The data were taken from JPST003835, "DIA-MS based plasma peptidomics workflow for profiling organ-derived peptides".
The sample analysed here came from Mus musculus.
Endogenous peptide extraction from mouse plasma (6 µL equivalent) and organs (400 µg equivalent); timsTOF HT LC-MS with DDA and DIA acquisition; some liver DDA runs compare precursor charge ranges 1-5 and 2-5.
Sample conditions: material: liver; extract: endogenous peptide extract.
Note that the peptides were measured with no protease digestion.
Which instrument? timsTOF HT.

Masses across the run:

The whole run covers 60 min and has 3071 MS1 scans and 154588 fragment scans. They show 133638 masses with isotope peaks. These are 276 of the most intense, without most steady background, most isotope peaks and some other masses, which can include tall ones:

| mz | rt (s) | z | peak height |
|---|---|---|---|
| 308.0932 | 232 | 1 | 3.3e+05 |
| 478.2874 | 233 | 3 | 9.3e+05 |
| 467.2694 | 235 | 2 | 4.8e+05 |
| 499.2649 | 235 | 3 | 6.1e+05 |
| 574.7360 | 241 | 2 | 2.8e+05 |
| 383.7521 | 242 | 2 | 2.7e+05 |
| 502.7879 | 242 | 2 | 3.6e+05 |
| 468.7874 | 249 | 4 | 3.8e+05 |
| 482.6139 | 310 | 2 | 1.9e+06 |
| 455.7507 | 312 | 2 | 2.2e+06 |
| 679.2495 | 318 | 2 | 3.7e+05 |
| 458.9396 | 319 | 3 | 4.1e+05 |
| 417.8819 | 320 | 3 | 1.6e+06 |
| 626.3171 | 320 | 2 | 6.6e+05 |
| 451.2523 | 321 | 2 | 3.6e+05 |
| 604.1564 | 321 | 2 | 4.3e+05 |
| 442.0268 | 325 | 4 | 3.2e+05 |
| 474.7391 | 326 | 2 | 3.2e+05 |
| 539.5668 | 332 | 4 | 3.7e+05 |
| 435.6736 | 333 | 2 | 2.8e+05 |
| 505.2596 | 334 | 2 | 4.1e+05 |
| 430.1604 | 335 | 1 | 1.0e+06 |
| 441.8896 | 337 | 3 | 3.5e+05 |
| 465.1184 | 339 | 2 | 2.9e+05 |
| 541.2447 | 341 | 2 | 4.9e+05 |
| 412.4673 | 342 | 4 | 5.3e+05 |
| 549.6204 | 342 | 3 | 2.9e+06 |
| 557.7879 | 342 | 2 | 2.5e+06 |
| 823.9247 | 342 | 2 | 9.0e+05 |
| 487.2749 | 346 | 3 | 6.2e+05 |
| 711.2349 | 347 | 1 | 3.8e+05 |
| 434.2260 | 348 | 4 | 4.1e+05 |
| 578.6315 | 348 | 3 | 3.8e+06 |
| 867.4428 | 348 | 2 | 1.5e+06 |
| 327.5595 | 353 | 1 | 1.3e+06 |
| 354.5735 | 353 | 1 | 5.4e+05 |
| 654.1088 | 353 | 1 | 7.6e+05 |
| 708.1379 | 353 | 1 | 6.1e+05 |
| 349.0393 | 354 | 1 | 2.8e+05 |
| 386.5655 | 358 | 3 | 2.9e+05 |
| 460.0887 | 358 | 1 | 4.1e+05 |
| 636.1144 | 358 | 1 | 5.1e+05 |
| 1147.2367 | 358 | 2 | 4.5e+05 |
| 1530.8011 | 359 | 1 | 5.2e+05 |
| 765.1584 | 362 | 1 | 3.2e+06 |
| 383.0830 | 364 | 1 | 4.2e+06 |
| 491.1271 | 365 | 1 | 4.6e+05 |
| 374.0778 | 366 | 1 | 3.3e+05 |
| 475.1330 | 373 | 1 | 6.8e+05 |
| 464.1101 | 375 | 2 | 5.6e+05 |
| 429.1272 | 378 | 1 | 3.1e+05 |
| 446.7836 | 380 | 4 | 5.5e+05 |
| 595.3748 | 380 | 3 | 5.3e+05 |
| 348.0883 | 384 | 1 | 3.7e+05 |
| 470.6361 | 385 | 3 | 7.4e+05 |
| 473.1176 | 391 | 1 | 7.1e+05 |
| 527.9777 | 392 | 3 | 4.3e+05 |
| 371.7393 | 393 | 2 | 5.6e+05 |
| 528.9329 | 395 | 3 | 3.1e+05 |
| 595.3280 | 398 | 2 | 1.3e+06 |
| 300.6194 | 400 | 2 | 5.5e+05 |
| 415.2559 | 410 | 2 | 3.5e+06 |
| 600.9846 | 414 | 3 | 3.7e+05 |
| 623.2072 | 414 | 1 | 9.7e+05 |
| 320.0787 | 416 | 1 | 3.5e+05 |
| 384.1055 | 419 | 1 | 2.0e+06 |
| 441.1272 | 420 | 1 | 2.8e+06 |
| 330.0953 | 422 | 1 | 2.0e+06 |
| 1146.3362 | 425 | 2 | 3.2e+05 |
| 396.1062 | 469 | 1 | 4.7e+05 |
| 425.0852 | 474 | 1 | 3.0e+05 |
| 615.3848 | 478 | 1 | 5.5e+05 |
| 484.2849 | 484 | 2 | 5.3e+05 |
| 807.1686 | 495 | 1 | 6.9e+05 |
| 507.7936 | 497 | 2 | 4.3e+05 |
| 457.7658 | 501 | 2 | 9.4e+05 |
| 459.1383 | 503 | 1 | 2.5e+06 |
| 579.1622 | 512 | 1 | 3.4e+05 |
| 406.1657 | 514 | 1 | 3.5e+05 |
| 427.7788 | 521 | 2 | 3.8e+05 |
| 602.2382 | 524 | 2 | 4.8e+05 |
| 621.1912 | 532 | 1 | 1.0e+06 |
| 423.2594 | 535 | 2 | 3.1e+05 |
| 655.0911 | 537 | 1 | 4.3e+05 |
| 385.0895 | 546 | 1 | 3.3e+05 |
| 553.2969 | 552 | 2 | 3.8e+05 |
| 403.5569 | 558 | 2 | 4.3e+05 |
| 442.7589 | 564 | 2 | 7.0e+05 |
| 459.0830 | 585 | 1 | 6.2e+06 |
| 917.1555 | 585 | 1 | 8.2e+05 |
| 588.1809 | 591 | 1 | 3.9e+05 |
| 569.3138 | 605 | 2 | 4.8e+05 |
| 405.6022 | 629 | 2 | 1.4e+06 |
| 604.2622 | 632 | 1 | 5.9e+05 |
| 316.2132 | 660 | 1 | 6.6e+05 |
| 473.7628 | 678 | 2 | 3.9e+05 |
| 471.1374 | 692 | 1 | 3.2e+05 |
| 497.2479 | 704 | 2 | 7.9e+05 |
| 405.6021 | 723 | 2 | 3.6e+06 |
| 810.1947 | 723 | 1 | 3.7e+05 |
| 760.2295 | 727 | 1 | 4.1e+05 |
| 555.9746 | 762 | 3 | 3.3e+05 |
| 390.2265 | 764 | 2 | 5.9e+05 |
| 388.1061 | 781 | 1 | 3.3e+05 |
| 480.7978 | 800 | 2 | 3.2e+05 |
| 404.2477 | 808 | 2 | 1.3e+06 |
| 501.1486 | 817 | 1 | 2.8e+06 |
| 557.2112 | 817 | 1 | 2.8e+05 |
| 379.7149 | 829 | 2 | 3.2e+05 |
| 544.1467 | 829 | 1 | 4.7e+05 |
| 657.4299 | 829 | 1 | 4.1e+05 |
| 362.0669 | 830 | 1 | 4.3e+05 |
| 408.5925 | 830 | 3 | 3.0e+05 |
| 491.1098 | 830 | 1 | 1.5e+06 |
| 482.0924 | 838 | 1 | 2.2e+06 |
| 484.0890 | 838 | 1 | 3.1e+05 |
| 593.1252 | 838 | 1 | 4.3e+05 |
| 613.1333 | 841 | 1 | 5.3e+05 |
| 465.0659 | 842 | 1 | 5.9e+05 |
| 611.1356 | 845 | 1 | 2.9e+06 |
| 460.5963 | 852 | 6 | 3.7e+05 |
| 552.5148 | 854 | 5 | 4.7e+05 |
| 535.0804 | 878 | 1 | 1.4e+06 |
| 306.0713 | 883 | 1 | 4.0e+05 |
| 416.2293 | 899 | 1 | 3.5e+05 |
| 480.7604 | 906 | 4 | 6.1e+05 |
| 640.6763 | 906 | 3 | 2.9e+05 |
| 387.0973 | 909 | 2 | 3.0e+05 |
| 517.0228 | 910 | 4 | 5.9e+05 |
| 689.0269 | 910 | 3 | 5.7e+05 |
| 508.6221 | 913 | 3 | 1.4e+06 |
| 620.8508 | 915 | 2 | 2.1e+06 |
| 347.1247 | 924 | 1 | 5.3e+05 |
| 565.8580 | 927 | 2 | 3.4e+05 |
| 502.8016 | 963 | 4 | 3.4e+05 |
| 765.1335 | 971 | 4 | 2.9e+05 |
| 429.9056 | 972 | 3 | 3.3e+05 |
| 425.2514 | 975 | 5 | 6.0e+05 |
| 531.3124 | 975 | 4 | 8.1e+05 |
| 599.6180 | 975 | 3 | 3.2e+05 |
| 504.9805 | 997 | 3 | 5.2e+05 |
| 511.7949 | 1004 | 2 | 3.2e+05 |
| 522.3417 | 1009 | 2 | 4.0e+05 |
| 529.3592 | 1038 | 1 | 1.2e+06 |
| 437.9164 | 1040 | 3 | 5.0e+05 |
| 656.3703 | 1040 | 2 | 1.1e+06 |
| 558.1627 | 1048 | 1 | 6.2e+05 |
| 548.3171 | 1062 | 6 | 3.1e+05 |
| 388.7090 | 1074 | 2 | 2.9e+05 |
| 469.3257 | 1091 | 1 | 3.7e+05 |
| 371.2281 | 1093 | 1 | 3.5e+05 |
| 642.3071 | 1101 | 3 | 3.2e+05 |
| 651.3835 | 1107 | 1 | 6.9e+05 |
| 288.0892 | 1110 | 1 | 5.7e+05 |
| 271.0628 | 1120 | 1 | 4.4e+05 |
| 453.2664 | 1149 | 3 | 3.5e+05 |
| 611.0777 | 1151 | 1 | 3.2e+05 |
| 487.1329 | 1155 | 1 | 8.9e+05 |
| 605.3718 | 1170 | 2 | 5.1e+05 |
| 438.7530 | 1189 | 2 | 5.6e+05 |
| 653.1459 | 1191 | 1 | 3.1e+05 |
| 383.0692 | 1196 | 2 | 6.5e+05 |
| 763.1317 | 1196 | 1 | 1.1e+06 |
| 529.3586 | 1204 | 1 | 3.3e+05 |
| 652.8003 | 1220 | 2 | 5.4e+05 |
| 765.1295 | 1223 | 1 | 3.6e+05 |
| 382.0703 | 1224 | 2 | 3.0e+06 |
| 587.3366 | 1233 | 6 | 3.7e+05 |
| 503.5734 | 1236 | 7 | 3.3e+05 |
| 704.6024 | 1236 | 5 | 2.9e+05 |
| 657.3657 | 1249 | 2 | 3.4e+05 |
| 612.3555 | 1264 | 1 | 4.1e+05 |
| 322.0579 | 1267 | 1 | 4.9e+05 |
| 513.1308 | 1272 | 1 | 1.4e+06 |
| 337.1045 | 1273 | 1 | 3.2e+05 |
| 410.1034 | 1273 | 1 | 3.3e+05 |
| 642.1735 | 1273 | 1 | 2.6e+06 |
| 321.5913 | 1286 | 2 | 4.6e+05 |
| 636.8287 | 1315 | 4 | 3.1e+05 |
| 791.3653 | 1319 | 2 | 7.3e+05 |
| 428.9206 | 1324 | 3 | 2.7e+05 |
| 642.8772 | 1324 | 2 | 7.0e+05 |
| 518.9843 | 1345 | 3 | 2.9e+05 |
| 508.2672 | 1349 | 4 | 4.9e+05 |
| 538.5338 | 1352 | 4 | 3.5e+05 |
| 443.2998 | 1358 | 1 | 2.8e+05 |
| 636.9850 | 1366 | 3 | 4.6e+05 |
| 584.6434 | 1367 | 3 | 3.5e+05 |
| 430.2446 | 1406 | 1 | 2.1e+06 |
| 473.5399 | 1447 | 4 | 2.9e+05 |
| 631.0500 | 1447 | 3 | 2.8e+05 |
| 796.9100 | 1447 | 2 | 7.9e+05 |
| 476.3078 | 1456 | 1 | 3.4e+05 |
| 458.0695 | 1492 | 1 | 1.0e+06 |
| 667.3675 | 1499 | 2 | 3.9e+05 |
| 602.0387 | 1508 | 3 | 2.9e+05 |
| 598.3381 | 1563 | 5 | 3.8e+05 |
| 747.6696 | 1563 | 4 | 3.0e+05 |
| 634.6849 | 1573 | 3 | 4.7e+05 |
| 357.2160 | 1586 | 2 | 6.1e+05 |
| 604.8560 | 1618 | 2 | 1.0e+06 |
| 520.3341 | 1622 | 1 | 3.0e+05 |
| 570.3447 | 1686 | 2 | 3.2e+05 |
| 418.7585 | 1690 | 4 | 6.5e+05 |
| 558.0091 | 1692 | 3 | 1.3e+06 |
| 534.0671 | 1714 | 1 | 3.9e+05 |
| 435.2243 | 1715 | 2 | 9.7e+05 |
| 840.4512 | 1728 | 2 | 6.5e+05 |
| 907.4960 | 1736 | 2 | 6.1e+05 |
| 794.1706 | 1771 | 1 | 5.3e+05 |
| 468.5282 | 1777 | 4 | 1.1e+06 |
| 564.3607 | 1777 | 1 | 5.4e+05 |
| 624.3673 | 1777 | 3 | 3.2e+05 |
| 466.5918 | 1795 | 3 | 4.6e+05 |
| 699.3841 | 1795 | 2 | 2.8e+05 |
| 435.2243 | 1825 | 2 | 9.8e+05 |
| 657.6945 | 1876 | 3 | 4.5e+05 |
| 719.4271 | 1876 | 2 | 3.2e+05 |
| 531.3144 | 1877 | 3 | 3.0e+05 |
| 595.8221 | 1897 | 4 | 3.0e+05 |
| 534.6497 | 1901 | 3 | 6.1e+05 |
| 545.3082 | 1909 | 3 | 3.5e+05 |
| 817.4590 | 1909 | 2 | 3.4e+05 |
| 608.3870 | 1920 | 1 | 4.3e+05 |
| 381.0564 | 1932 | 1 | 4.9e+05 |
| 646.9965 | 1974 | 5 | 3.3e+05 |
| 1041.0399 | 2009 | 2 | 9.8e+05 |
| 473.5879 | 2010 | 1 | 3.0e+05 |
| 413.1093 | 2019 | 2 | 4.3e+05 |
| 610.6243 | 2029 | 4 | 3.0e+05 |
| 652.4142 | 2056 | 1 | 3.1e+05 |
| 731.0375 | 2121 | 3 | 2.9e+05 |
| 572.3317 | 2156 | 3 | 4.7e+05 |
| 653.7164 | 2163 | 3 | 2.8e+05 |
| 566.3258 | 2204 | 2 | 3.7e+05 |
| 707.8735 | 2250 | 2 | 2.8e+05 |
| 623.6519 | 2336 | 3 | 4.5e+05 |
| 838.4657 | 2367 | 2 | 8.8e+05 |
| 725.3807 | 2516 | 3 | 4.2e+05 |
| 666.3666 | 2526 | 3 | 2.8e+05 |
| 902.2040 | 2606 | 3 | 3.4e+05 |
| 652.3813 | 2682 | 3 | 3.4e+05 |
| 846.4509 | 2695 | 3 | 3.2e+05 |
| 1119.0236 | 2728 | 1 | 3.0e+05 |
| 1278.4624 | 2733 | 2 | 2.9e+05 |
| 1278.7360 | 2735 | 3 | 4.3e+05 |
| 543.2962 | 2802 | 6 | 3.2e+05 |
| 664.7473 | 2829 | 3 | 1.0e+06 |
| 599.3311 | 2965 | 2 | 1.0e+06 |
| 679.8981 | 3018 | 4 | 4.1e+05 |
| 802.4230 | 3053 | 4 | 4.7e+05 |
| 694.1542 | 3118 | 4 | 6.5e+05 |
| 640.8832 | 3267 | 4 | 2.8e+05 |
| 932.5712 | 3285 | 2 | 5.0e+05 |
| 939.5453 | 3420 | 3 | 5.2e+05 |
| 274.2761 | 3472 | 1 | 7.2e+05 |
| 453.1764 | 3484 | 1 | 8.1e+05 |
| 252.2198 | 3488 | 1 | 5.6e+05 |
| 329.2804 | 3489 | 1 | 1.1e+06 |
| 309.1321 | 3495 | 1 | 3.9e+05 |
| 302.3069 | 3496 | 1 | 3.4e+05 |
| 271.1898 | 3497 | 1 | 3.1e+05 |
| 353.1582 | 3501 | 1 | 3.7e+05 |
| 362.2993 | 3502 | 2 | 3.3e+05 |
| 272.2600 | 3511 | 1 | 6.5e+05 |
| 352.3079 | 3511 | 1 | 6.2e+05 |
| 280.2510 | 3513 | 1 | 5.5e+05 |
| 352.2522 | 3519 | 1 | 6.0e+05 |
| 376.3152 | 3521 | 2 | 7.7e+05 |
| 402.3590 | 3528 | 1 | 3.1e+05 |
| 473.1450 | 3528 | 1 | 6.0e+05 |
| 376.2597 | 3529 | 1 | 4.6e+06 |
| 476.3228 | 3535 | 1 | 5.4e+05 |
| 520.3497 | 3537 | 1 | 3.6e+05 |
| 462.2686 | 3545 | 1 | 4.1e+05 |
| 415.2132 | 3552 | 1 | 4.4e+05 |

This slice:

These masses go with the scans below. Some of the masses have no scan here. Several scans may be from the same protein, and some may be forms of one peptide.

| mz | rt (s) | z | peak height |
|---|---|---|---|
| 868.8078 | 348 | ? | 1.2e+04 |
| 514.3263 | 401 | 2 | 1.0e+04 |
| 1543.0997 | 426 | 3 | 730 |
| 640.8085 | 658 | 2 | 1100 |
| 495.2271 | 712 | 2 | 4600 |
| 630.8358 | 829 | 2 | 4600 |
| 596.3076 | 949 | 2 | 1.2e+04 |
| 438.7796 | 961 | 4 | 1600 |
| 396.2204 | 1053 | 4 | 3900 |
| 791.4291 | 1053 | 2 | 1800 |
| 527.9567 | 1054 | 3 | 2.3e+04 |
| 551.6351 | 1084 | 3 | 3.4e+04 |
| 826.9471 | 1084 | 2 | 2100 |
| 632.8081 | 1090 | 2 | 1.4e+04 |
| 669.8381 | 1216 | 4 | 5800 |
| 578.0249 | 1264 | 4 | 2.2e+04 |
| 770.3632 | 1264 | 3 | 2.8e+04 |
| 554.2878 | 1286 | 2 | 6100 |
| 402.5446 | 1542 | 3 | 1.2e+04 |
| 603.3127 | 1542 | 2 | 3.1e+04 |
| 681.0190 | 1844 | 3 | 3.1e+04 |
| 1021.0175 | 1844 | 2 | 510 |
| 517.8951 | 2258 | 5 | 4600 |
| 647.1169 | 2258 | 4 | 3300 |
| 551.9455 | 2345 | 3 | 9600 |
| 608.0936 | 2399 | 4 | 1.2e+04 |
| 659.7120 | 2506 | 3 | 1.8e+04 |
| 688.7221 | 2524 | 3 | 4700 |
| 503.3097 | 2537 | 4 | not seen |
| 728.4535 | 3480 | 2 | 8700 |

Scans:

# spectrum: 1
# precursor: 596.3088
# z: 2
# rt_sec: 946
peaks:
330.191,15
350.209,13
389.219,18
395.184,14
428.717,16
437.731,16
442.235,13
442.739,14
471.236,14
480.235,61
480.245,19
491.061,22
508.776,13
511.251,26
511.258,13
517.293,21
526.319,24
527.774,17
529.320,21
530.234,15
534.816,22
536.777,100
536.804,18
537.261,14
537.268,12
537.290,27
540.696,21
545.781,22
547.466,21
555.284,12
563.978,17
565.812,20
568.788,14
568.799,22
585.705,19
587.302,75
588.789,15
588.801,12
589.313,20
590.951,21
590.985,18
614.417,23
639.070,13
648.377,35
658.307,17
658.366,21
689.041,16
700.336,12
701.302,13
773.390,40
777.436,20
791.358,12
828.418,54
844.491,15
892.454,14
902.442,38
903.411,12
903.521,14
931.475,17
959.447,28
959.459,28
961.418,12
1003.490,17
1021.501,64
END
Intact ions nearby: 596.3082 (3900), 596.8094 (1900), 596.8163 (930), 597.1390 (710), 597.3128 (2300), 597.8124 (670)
Possible peptides:
  GLEDERKMLT (prob. 99%)
Protein: Cytochrome b-c1 complex subunit 6, mitochondrial (Uqcrh, P99028)
Ion assignments: 389.219 is y6^2+ | 437.731 is y7-18^2+ | 471.236 is b8-18^2+ | 480.235 is b8^2+ | 511.251 is y8^2+ | 527.774 is b9-18^2+ | 536.777 is b9^2+ | 587.302 is prec-18^2+ | 648.377 is y5 | 700.336 is b6 | 777.436 is y6 | 828.418 is b7 | 892.454 is y7 | 959.459 is b8 | 1003.490 is y8-18 | 1021.501 is y8

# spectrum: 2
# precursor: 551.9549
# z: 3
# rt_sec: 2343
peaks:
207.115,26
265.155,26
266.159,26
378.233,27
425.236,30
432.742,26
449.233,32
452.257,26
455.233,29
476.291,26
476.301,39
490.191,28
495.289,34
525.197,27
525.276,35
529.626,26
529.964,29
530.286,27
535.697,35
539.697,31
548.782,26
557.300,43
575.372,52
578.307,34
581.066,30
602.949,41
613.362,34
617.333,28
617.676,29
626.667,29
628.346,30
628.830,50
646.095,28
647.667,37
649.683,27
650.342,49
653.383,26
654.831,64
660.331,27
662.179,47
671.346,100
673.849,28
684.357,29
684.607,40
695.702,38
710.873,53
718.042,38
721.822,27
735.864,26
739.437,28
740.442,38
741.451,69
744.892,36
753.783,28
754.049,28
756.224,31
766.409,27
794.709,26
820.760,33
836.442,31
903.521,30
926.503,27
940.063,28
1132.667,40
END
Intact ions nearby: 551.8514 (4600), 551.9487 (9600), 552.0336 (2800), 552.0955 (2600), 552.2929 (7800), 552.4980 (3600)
Possible peptides:
  FSLTNGMYPHKLVF (prob. 90%)
Protein: Large ribosomal subunit protein eL6 (Rpl6, P47911)
Ion assignments: 207.115 is a2 | 265.155 is y2 | 378.233 is y3 | 449.233 is b4 | 452.257 is y7^2+ | 740.442 is y6 | 744.892 is b13^2+ | 903.521 is y7

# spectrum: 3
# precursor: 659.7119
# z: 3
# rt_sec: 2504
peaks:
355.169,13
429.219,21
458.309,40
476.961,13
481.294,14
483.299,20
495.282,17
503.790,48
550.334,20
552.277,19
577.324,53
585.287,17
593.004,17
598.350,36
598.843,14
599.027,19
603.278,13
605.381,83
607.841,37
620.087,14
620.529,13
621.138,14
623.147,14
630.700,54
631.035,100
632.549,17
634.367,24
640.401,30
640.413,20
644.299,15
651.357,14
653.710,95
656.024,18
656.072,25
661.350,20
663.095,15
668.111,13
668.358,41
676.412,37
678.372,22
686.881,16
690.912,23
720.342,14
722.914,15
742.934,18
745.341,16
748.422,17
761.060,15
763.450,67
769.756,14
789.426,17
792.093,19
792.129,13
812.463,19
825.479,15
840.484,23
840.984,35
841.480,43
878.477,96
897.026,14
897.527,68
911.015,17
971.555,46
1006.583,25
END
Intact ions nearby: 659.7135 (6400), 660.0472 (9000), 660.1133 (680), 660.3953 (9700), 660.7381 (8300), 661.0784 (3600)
Possible peptides:
  SPLGKDLLFKDSAFGLLR (prob. 99%)
Protein: Serotransferrin (Tf, Q921I1)
Ion assignments: 458.309 is y4 | 483.299 is b5 | 495.282 is y9-17^2+ | 503.790 is y9^2+ | 550.334 is b10^2+ | 577.324 is y10^2+ | 598.350 is y16^3+ | 598.843 is b11-18^2+ | 605.381 is y5 | 607.841 is b11^2+ | 630.700 is y17^3+ | 631.035 is y17^3+ iso1 | 651.357 is b12^2+ | 653.710 is prec-18^3+ | 676.412 is y6 | 678.372 is b13-17^2+ | 686.881 is b13^2+ | 763.450 is y7 | 840.484 is y15^2+ | 840.984 is y15^2+ iso1 | 841.480 is y15^2+ iso2 | 878.477 is y8 | 897.026 is y16^2+ | 971.555 is b9 | 1006.583 is y9

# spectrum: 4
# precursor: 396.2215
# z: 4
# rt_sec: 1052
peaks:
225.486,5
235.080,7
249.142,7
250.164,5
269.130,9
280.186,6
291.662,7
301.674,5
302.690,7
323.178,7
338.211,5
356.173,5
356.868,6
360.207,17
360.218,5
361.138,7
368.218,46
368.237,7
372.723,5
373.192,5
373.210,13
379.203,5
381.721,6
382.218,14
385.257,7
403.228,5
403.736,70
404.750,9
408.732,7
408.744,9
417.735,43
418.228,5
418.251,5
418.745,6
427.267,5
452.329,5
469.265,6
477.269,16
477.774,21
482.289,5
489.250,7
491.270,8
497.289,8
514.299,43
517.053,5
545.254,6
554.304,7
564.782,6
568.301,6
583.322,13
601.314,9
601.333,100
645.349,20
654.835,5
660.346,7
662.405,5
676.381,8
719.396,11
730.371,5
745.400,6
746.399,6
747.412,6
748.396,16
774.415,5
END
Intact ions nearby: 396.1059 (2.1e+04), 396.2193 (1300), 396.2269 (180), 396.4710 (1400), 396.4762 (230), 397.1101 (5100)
Possible peptides:
  RVRSYTAFSERPL (prob. 90%)
Protein: F-box only protein 9 (Fbxo9, Q8BK06)
Ion assignments: 249.142 is y4-17^2+ | 250.164 is b4^2+ | 323.178 is b5-17^2+ | 373.210 is b6-18^2+ | 382.218 is b6^2+ | 385.257 is y3 | 408.732 is b7-18^2+ | 417.735 is b7^2+ | 482.289 is b4-17 | 491.270 is b8^2+ | 514.299 is y4 | 583.322 is y5-18 | 601.333 is y5 | 645.349 is b5-17 | 654.835 is y11-18^2+ | 746.399 is b6-17 | 748.396 is y6

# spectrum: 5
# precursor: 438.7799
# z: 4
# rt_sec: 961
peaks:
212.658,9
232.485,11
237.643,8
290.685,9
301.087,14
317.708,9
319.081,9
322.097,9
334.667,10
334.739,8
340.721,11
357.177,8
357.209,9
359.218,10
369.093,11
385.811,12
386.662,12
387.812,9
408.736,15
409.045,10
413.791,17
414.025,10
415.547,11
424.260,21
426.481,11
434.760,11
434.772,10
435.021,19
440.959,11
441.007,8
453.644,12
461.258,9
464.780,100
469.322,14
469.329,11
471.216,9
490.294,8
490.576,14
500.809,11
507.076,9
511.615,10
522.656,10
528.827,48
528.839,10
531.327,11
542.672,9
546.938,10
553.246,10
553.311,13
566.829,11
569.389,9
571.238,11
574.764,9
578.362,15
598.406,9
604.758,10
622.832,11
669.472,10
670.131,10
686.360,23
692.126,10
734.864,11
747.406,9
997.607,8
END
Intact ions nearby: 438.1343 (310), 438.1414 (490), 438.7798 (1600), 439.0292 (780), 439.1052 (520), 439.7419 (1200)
Possible peptides:
  KRLAQVKLLNRAWR (prob. 90%)
Protein: ER membrane protein complex subunit 1 (Emc1, Q8C7X2)
Ion assignments: 290.685 is b5-17^2+ | 440.959 is b11^3+ | 464.780 is y7^2+ | 469.322 is b4 | 528.827 is y8^2+ | 578.362 is y9^2+

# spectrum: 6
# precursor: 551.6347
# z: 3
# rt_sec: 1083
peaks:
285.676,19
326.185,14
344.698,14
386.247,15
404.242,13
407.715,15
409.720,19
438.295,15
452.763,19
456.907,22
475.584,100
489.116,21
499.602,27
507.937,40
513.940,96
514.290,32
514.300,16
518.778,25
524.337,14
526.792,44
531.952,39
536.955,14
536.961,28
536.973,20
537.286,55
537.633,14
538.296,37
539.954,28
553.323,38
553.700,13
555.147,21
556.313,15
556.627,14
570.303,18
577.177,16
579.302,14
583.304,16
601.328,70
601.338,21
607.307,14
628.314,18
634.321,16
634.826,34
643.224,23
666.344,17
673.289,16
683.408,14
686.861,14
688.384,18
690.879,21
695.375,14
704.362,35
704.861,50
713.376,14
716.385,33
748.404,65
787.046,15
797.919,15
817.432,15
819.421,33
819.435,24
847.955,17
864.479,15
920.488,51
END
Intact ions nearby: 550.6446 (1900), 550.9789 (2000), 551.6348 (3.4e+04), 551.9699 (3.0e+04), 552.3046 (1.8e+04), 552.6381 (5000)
Compared with scan 4, the neutral mass is about 71.03 Da heavier. Recurring here: scan 4's y4, y5 and y6. Moved by the same mass, divided by the ion's charge: that scan's b4^2+ to 285.676 (b5^2+ here), b8^2+ to 526.792 (b9^2+ here).
Possible peptides:
  ARVRSYTAFSERPL (prob. 99%)
Protein: F-box only protein 9 (Fbxo9, Q8BK06)
Ion assignments: 285.676 is b5^2+ | 514.300 is y4 | 526.792 is b9^2+ | 553.323 is b5-17 | 570.303 is b10^2+ | 601.328 is y5 | 634.826 is b11^2+ | 704.362 is b12-17^2+ | 704.861 is y12-17^2+ | 713.376 is y12^2+ | 716.385 is b6-17 | 748.404 is y6 | 817.432 is b7-17 | 819.435 is y7 | 920.488 is y8

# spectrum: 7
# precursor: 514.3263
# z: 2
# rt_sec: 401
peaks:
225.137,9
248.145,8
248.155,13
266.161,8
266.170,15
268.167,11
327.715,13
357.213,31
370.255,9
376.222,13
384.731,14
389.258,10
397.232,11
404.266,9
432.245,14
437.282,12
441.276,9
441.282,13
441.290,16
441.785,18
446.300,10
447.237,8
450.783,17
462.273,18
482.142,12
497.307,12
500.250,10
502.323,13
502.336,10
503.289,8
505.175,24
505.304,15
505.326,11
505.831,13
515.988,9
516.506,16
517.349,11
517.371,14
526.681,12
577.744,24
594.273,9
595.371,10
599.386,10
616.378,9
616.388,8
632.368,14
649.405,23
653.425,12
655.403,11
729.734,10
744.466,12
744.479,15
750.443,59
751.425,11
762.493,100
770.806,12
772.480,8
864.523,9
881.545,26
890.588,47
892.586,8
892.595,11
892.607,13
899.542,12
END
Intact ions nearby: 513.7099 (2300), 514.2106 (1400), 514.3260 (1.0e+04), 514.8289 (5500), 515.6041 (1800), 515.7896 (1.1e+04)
Possible peptides:
  HKLFKNLK (prob. 99%)
Protein: Cytochrome b-c1 complex subunit 6, mitochondrial (Uqcrh, P99028)
Ion assignments: 248.155 is b2-18 | 266.161 is b2 | 327.715 is b5^2+ | 357.213 is y3-17 | 376.222 is b6-17^2+ | 384.731 is b6^2+ | 389.258 is int(KLF) | 437.282 is y7-17^2+ | 441.276 is b7^2+ | 502.336 is y4 | 505.326 is prec-18^2+ | 505.831 is prec-18^2+ iso1 | 517.349 is int(KLFK) | 649.405 is y5 | 750.443 is b6-18 | 751.425 is b6-17 | 762.493 is y6 | 864.523 is b7-17 | 881.545 is b7 | 890.588 is y7

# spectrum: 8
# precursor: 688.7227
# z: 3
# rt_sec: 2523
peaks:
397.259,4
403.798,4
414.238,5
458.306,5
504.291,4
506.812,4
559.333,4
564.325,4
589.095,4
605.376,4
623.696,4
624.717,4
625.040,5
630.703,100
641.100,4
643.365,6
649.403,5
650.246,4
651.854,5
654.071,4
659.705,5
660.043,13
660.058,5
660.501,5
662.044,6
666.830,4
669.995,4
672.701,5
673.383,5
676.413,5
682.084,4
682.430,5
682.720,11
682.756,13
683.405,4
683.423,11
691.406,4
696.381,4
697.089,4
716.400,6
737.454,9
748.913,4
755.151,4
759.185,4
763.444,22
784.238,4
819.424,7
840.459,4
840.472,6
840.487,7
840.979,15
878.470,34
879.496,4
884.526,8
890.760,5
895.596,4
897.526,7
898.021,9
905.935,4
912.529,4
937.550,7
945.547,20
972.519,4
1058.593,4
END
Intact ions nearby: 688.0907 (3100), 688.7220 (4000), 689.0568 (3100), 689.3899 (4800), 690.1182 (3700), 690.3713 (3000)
Against scan 3, the neutral mass is about 87.03 Da heavier. Shared peaks include that scan's y4, y5, y6, y7, y8, y15^2+ and y17^3+. Moved by the same mass: scan 3's b9 to 1058.593 (b10 here).
Possible peptides:
  SSPLGKDLLFKDSAFGLLR (prob. 90%)
Protein: Serotransferrin (Tf, Q921I1)
Ion assignments: 458.306 is y4 | 605.376 is y5 | 630.703 is y17^3+ | 659.705 is y18^3+ | 676.413 is y6 | 682.720 is prec-18^3+ | 763.444 is y7 | 840.472 is y15^2+ | 878.470 is y8 | 945.547 is y17^2+ | 1058.593 is b10

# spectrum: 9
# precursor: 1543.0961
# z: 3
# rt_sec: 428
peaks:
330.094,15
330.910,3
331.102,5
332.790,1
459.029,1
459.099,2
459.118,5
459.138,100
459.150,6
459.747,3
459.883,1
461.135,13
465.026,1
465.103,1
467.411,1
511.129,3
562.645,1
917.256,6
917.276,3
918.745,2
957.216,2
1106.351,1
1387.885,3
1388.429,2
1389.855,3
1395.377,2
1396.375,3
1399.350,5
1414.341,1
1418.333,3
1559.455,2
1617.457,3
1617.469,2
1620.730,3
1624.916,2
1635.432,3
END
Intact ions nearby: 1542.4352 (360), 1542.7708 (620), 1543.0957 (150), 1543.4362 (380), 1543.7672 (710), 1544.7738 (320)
Possible peptides: no reliable match

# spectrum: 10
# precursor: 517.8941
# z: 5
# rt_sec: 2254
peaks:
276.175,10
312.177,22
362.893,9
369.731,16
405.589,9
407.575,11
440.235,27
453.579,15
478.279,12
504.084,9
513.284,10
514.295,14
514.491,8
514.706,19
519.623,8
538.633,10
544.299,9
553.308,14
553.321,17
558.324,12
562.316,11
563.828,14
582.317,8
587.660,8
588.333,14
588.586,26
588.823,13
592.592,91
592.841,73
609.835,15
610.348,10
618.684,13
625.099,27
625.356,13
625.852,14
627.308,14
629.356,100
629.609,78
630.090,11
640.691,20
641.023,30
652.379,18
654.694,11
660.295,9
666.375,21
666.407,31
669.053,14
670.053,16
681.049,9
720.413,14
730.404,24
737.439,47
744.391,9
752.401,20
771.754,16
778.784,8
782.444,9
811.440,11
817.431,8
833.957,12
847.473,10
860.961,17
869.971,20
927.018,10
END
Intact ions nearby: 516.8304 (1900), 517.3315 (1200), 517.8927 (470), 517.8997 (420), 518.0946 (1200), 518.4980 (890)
Possible peptides:
  AFGRLSTSIRELQNFKALLQHR (prob. 99%)
Protein: ERO1-like protein beta (Ero1b, Q8R2E9)
Ion assignments: 312.177 is y2 | 440.235 is y3 | 514.295 is prec-18^5+ | 514.491 is prec-17^5+ | 553.321 is y4 | 563.828 is y9^2+ | 609.835 is b11^2+ | 640.691 is b17^3+ | 641.023 is b17^3+ iso1 | 666.375 is b12^2+ | 666.407 is y5 | 681.049 is y17^3+ | 720.413 is y6-17 | 730.404 is b13^2+ | 737.439 is y6 | 860.961 is b15^2+ | 927.018 is y15^2+

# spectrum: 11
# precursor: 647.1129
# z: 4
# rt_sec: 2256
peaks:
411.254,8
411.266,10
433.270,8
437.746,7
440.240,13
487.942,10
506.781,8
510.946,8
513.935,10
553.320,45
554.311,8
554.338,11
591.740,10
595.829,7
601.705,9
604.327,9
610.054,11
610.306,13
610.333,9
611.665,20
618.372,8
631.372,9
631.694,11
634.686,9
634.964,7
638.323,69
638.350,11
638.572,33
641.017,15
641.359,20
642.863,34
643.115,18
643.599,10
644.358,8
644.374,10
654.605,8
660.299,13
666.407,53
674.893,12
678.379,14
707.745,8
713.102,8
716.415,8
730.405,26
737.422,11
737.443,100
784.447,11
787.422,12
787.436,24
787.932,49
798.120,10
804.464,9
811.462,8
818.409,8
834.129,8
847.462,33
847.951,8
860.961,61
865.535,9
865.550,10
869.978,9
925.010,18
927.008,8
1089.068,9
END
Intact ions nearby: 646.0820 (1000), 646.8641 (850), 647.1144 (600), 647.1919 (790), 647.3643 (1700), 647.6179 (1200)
The same neutral mass as scan 10, in a different charge state and at about the same time. Shared peaks include that scan's b13^2+, b15^2+, y3, y4, y5 and y6.
Possible peptides:
  AFGRLSTSIRELQNFKALLQHR (prob. 90%)
Protein: ERO1-like protein beta (Ero1b, Q8R2E9)
Ion assignments: 433.270 is y7^2+ | 440.240 is y3 | 553.320 is y4 | 642.863 is prec-17^4+ | 643.115 is prec-17^4+ iso1 | 666.407 is y5 | 678.379 is b18^3+ | 730.405 is b13^2+ | 737.443 is y6 | 787.422 is b14^2+ | 804.464 is b21^3+ | 860.961 is b15^2+ | 865.535 is y7 | 925.010 is b16^2+

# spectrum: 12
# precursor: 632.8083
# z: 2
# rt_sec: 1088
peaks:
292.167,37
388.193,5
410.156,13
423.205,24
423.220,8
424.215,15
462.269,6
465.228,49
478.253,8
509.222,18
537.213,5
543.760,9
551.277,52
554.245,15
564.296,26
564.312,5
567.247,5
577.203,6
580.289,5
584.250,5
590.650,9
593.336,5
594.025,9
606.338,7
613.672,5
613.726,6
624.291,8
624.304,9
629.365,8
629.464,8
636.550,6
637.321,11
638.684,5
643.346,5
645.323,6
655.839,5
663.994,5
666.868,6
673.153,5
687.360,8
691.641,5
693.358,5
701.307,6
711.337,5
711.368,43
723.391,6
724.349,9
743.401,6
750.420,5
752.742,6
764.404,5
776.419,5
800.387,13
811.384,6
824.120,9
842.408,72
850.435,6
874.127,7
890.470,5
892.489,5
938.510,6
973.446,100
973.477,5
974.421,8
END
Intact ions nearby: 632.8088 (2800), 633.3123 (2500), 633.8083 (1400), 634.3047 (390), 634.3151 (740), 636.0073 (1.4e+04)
Possible peptides:
  YKMMFVKSSGS (prob. 99%)
Protein: Small acidic protein (Smap, Q9R0P4)
Ion assignments: 292.167 is b2 | 410.156 is int(MMF) | 423.205 is b3 | 462.269 is int(FVKS) | 465.228 is y5 | 509.222 is int(MMFV) | 537.213 is b4-17 | 551.277 is y10^2+ | 554.245 is b4 | 564.296 is y6 | 580.289 is b10^2+ | 624.291 is prec-17^2+ | 693.358 is y7-18 | 701.307 is b5 | 711.368 is y7 | 800.387 is b6 | 842.408 is y8 | 973.446 is y9

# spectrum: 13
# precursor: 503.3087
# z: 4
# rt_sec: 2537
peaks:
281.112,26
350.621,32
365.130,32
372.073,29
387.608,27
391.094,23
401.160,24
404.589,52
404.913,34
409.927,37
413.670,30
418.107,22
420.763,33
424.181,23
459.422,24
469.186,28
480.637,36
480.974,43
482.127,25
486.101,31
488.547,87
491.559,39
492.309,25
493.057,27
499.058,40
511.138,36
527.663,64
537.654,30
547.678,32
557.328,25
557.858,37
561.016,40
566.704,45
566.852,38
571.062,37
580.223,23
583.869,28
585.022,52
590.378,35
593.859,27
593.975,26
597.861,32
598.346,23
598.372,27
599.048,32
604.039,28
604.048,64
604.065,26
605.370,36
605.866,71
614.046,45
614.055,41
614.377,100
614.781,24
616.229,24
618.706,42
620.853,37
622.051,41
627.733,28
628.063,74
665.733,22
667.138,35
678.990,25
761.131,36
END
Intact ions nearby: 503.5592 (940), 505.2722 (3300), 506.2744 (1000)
Possible peptides:
  [Acetyl]-SALTRLVPFGRVGGRLLR (prob. 90%)
Protein: NADH dehydrogenase [ubiquinone] 1 beta subcomplex subunit 2, mitochondrial (Ndufb2, Q9CPU2)
Ion assignments: 409.927 is y11^3+ | 480.637 is y13^3+ | 480.974 is y13^3+ iso1 | 492.309 is y9^2+ | 499.058 is prec-17^4+ | 557.328 is y10-17^2+ | 604.048 is y16^3+ | 605.866 is y11-17^2+ | 614.377 is y11^2+ | 620.853 is b11^2+ | 627.733 is y17^3+

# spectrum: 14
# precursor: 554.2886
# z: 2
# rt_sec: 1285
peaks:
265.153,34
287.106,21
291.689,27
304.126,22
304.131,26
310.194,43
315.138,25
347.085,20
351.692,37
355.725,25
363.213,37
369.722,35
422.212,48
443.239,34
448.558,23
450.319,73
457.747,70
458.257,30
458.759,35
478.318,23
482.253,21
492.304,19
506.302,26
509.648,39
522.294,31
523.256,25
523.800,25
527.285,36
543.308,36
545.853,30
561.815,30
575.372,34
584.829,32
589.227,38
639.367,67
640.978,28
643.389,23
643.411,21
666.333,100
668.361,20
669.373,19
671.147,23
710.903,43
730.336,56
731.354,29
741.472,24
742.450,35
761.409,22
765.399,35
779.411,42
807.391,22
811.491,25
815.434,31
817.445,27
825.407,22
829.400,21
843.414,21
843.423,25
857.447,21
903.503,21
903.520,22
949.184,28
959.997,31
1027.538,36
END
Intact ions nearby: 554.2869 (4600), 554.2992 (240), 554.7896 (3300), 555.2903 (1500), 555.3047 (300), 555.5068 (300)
Possible peptides:
  GM[Oxidation]YPHKLVF (prob. 90%)
Protein: Large ribosomal subunit protein eL6 (Rpl6, P47911)
Ion assignments: 265.153 is y2 | 304.126 is b3-64 | 422.212 is b7^2+ | 643.389 is y5 | 666.333 is b6-64 | 730.336 is b6 | 779.411 is b7-64 | 825.407 is b7-18 | 843.414 is b7 | 903.503 is y7

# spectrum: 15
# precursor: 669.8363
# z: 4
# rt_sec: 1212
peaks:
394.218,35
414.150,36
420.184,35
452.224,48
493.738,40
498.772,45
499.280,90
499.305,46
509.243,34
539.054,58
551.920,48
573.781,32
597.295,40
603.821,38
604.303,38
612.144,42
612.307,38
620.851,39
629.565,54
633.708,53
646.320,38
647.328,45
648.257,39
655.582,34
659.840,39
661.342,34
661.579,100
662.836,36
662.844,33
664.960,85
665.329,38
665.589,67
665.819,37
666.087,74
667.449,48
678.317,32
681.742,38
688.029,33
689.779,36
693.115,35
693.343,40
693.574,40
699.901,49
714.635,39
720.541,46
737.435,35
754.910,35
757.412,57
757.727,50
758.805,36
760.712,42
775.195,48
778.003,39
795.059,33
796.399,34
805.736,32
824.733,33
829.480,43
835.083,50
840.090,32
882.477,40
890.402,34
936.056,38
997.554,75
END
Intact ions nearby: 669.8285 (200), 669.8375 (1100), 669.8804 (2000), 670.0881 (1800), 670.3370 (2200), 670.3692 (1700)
Possible peptides: no confident match

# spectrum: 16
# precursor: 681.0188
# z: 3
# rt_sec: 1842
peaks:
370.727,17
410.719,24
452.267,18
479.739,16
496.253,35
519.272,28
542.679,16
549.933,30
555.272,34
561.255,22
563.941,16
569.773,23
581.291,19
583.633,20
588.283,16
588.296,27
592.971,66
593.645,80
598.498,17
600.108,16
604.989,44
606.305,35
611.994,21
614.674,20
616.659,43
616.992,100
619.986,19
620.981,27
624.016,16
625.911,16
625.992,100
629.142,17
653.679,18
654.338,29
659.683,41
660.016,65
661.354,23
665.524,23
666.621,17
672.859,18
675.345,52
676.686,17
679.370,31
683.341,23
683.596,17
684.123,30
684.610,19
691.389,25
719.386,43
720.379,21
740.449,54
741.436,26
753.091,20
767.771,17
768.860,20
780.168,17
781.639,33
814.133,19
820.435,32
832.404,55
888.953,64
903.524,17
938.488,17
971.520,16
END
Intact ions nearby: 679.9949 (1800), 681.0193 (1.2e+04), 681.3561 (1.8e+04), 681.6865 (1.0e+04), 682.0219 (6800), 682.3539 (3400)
Against scan 2, this peptide measures about 387.19 Da heavier. Shared peaks include scan 2's y6, y7 and y7^2+. Shifted by that mass, divided by the ion's charge: scan 2's b13^2+ to 938.488 (b16^2+ here).
Possible peptides:
  RSQFSLTNGM[Oxidation]YPHKLVF (prob. 99%)
Protein: Large ribosomal subunit protein eL6 (Rpl6, P47911)
Ion assignments: 370.727 is y6^2+ | 410.719 is b7^2+ | 452.267 is y7^2+ | 496.253 is b9^2+ | 519.272 is b4 | 561.255 is b10-17^2+ | 569.773 is b10^2+ | 588.283 is b5-18 | 606.305 is b5 | 659.683 is prec-64^3+ | 660.016 is prec-64^3+ iso1 | 675.345 is prec-17^3+ | 691.389 is a6 | 719.386 is b6 | 740.449 is y6 | 820.435 is b7 | 832.404 is b14^2+ | 888.953 is b15^2+ | 903.524 is y7 | 938.488 is b16^2+

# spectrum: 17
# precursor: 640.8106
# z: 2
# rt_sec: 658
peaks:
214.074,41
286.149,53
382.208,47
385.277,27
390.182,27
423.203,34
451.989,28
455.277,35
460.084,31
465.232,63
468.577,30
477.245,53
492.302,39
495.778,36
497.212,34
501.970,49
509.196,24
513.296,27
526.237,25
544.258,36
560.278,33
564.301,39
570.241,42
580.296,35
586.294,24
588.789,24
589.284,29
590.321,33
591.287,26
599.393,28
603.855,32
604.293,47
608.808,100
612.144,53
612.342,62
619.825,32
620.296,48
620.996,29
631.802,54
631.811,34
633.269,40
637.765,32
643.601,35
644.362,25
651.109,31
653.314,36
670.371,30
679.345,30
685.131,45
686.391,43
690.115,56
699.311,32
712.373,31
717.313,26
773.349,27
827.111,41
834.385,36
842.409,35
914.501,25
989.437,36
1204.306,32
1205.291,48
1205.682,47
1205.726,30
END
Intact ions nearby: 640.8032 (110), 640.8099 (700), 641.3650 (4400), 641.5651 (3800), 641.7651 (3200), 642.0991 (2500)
Relative to scan 12, this peptide measures about 16.00 Da heavier. The peaks in common include scan 12's y5, y6 and y8. Moved by the same mass: scan 12's b4 to 570.241, b5 to 717.313, y9 to 989.437.
Possible peptides:
  YKM[Oxidation]MFVKSSGS (prob. 80%)
  YKMM[Oxidation]FVKSSGS (prob. 10%)
The site of the modification is ambiguous.
Protein: Small acidic protein (Smap, Q9R0P4)
Ion assignments for the leading candidate: 465.232 is y5 | 564.301 is y6 | 570.241 is b4 | 608.808 is prec-64^2+ | 631.802 is prec-18^2+ | 653.314 is b5-64 | 717.313 is b5 | 842.409 is y8 | 989.437 is y9

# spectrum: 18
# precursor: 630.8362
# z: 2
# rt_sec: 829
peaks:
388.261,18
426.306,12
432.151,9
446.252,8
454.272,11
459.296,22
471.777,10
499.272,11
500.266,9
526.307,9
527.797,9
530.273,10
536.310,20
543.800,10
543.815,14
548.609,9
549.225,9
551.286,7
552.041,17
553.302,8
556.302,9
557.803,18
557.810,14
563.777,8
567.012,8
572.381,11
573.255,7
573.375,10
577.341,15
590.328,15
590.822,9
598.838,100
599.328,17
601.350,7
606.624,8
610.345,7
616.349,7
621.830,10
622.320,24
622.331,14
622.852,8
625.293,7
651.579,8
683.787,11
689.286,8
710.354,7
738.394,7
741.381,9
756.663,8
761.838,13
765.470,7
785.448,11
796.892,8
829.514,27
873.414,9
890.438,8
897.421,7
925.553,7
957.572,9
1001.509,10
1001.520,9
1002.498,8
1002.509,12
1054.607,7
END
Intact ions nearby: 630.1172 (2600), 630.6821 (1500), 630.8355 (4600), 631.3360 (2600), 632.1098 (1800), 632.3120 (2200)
Possible peptides:
  [Acetyl]-M[Oxidation]NQEKLAKLQ (prob. 99%)
Protein: Transcription factor BTF3 (Btf3, Q64152) (or a close relative)
Ion assignments: 388.261 is y3 | 426.306 is int(LAKL) | 432.151 is b3 | 459.296 is y4 | 527.797 is y9-17^2+ | 536.310 is y9^2+ | 557.803 is b9^2+ | 572.381 is y5 | 598.838 is prec-64^2+ | 621.830 is prec-18^2+ | 622.320 is prec-17^2+ | 622.331 is prec-18^2+ iso1 | 625.293 is b5-64 | 689.286 is b5 | 829.514 is y7 | 873.414 is b7 | 957.572 is y8 | 1001.509 is b8 | 1002.509 is b8 iso1 | 1054.607 is y9-17

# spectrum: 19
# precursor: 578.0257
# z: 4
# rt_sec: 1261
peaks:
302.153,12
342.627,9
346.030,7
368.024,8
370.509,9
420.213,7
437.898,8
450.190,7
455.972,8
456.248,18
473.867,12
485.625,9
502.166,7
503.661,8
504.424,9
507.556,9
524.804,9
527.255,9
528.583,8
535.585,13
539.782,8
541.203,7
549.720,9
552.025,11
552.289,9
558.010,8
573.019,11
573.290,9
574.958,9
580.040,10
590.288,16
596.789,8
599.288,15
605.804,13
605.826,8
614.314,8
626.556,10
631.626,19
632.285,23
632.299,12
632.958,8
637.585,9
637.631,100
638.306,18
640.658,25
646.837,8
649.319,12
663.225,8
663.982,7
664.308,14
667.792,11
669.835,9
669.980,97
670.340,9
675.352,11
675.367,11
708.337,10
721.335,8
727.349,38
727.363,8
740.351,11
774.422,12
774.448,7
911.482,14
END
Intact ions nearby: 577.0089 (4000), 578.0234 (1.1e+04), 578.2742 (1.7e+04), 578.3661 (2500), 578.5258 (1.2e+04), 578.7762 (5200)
Possible peptides:
  RTAQAFVHPSDQDEGRDPPW (prob. 99%)
Protein: tRNA (guanine(6)-N(2))-methyltransferase THUMP3 (Thumpd3, P97770)
Ion assignments: 302.153 is y2 | 456.248 is b8^2+ | 539.782 is b10-17^2+ | 596.789 is b11-18^2+ | 599.288 is b16^3+ | 605.804 is b11^2+ | 637.631 is b17^3+ | 669.835 is b12^2+ | 669.980 is b18^3+ | 670.340 is y5 | 675.352 is b6 | 727.349 is y6 | 774.422 is b7 | 911.482 is b8

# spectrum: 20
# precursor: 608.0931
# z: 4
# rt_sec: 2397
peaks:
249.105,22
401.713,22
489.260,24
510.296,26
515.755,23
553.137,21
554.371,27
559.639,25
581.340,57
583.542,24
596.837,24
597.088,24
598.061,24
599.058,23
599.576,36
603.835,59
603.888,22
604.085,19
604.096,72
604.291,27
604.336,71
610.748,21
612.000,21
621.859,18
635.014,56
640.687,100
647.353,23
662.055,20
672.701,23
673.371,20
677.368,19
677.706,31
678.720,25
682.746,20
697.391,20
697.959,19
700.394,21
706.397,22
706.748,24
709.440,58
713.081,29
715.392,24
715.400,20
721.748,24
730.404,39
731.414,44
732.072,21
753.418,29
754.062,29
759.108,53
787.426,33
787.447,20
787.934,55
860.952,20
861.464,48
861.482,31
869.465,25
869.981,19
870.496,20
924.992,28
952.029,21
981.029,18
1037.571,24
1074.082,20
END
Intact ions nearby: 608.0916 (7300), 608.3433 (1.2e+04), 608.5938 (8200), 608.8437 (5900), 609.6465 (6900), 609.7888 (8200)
Relative to scan 11, the neutral mass is about 156.08 Da lighter. The peaks in common include that scan's b13^2+, b14^2+, b15^2+ and b16^2+. Shifted by that mass: that scan's y7 to 709.440 (y6 here).
Possible peptides:
  AFGRLSTSIRELQNFKALLQH (prob. 90%)
Protein: ERO1-like protein beta (Ero1b, Q8R2E9)
Ion assignments: 401.713 is b8-18^2+ | 510.296 is y4 | 581.340 is y5 | 603.835 is prec-17^4+ | 604.085 is prec-17^4+ iso1 | 640.687 is b17^3+ | 709.440 is y6 | 715.392 is b7-18 | 730.404 is b13^2+ | 787.426 is b14^2+ | 787.934 is b14^2+ iso1 | 860.952 is b15^2+ | 924.992 is b16^2+ | 952.029 is b17-17^2+

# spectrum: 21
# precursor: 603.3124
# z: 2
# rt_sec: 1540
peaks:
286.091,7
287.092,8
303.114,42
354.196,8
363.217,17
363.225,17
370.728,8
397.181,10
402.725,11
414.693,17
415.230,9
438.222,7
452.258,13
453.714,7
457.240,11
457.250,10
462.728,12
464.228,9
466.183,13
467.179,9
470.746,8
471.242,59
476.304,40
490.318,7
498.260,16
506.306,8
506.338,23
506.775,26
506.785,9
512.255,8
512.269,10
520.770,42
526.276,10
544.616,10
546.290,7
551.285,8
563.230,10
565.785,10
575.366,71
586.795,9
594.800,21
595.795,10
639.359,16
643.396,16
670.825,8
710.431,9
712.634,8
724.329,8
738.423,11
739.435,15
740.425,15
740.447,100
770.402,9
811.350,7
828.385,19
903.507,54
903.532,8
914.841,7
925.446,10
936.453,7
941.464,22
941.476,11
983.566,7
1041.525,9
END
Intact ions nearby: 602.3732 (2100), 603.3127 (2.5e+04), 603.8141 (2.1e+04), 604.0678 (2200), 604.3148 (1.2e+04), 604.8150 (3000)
Compared with scan 2, this peptide measures about 448.23 Da lighter. Shared peaks include scan 2's y6, y7 and y7^2+. Moved by the same mass, divided by the ion's charge: scan 2's b13^2+ to 520.770 (b9^2+ here).
Possible peptides:
  NGMYPHKLVF (prob. 99%)
Protein: Large ribosomal subunit protein eL6 (Rpl6, P47911)
Ion assignments: 286.091 is b3-17 | 303.114 is b3 | 363.217 is int(PHK) | 370.728 is y6^2+ | 414.693 is b7^2+ | 452.258 is y7^2+ | 462.728 is b8-17^2+ | 466.183 is b4 | 471.242 is b8^2+ | 506.338 is y4 | 512.255 is b9-17^2+ | 520.770 is b9^2+ | 526.276 is int(YPHK) | 546.290 is y9^2+ | 563.230 is b5 | 575.366 is int(PHKLV) | 594.800 is prec-17^2+ | 643.396 is y5 | 740.447 is y6 | 811.350 is b7-17 | 828.385 is b7 | 903.507 is y7 | 941.464 is b8

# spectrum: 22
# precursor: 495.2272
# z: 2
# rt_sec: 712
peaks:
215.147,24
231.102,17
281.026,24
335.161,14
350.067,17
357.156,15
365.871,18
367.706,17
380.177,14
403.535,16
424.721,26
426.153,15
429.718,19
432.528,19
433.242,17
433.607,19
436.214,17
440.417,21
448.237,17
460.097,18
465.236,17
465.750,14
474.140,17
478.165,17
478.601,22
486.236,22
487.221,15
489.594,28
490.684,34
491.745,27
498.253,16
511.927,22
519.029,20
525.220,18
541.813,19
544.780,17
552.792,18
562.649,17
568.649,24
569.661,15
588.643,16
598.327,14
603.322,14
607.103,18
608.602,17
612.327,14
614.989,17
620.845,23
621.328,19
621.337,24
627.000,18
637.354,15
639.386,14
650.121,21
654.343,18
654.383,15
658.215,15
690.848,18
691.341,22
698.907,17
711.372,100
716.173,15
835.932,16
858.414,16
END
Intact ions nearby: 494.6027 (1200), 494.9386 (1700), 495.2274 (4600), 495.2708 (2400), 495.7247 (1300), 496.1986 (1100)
Against scan 12, this peptide measures about 275.16 Da lighter. Shared peaks include that scan's y5 and y7. Shifted by that mass: that scan's b5 to 426.153 (b3 here), b6 to 525.220 (b4 here).
Possible peptides:
  M[Oxidation]MFVKSSGS (prob. 50%)
  MM[Oxidation]FVKSSGS (prob. 40%)
The site of the modification is ambiguous.
Protein: Small acidic protein (Smap, Q9R0P4)
Ion assignments for the leading candidate: 426.153 is b3 | 465.236 is y5 | 525.220 is b4 | 711.372 is y7

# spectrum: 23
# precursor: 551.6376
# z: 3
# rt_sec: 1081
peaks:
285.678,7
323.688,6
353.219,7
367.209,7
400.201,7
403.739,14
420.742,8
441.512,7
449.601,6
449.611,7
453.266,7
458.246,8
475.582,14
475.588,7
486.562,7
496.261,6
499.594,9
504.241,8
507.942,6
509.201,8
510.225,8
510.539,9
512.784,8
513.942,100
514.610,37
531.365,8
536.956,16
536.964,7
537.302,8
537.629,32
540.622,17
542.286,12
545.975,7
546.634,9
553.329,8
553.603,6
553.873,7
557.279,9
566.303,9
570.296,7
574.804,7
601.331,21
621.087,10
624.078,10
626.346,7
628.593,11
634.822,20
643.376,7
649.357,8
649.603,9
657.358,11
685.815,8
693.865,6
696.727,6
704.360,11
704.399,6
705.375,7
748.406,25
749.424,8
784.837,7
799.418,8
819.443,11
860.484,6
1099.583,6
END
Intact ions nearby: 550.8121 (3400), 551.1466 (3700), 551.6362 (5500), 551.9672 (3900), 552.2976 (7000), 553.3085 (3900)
The same precursor as scan 6 and at about the same time. Shared peaks include that scan's b5^2+, b10^2+, b11^2+, y5, y6 and y7.
Possible peptides:
  ARVRSYTAFSERPL (prob. 99%)
Protein: F-box only protein 9 (Fbxo9, Q8BK06)
Ion assignments: 285.678 is b5^2+ | 367.209 is b6^2+ | 542.286 is y9^2+ | 553.329 is b5-17 | 570.296 is b10^2+ | 601.331 is y5 | 634.822 is b11^2+ | 704.360 is b12-17^2+ | 748.406 is y6 | 819.443 is y7

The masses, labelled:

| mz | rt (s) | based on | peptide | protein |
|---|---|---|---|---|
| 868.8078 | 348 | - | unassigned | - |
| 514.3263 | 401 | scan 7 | HKLFKNLK | Uqcrh |
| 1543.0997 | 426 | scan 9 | unassigned | - |
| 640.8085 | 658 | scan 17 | YKM[Oxidation]MFVKSSGS (site uncertain) | Smap |
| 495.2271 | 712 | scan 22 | M[Oxidation]MFVKSSGS (site uncertain) | Smap |
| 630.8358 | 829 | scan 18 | [Acetyl]-M[Oxidation]NQEKLAKLQ | Btf3 (or a close relative) |
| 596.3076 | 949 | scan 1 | GLEDERKMLT | Uqcrh |
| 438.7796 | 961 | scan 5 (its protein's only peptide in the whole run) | KRLAQVKLLNRAWR | Emc1 (rests on one peptide) |
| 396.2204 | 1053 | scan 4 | RVRSYTAFSERPL | Fbxo9 |
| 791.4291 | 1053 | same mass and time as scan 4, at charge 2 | RVRSYTAFSERPL | Fbxo9 |
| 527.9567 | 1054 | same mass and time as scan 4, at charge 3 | RVRSYTAFSERPL | Fbxo9 |
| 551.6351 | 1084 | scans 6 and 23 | ARVRSYTAFSERPL | Fbxo9 |
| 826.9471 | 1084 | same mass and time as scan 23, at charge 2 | ARVRSYTAFSERPL | Fbxo9 |
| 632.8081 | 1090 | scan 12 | YKMMFVKSSGS | Smap |
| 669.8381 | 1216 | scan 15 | unassigned | - |
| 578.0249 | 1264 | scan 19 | RTAQAFVHPSDQDEGRDPPW | Thumpd3 |
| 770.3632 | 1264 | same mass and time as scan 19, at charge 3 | RTAQAFVHPSDQDEGRDPPW | Thumpd3 |
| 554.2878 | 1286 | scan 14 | GM[Oxidation]YPHKLVF | Rpl6 |
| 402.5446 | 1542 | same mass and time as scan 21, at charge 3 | NGMYPHKLVF | Rpl6 |
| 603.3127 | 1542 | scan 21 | NGMYPHKLVF | Rpl6 |
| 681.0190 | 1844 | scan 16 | RSQFSLTNGM[Oxidation]YPHKLVF | Rpl6 |
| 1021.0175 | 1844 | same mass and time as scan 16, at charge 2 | RSQFSLTNGM[Oxidation]YPHKLVF | Rpl6 |
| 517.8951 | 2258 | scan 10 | AFGRLSTSIRELQNFKALLQHR | Ero1b |
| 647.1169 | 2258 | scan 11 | AFGRLSTSIRELQNFKALLQHR | Ero1b |
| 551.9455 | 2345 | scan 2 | FSLTNGMYPHKLVF | Rpl6 |
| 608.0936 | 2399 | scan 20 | AFGRLSTSIRELQNFKALLQH | Ero1b |
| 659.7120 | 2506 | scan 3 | SPLGKDLLFKDSAFGLLR | Tf |
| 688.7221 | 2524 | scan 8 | SSPLGKDLLFKDSAFGLLR | Tf |
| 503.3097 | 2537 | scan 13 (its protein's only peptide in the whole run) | [Acetyl]-SALTRLVPFGRVGGRLLR | Ndufb2 (rests on one peptide) |
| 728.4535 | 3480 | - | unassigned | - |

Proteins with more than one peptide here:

- Scans 1 and 7: 2 peptides of Cytochrome b-c1 complex subunit 6, mitochondrial (Uqcrh, P99028). These scans cover residues 2-11 and 82-89 of its 89 residues.
- Scans 2, 14, 16 and 21: 4 peptides of Large ribosomal subunit protein eL6 (Rpl6, P47911). These scans cover residues 280-296 of its 296 residues.
- Scans 3 and 8: 2 peptides of Serotransferrin (Tf, Q921I1). These scans cover residues 305-323 of its 697 residues.
- Scans 4, 6 and 23: 2 peptides of F-box only protein 9 (Fbxo9, Q8BK06). These scans cover residues 424-437 of its 437 residues.
- Scans 10, 11 and 20: 2 peptides of ERO1-like protein beta (Ero1b, Q8R2E9). These scans cover residues 445-466 of its 467 residues.
- Scans 12, 17 and 22: 2 peptides of Small acidic protein (Smap, Q9R0P4). These scans cover residues 171-181 of its 181 residues.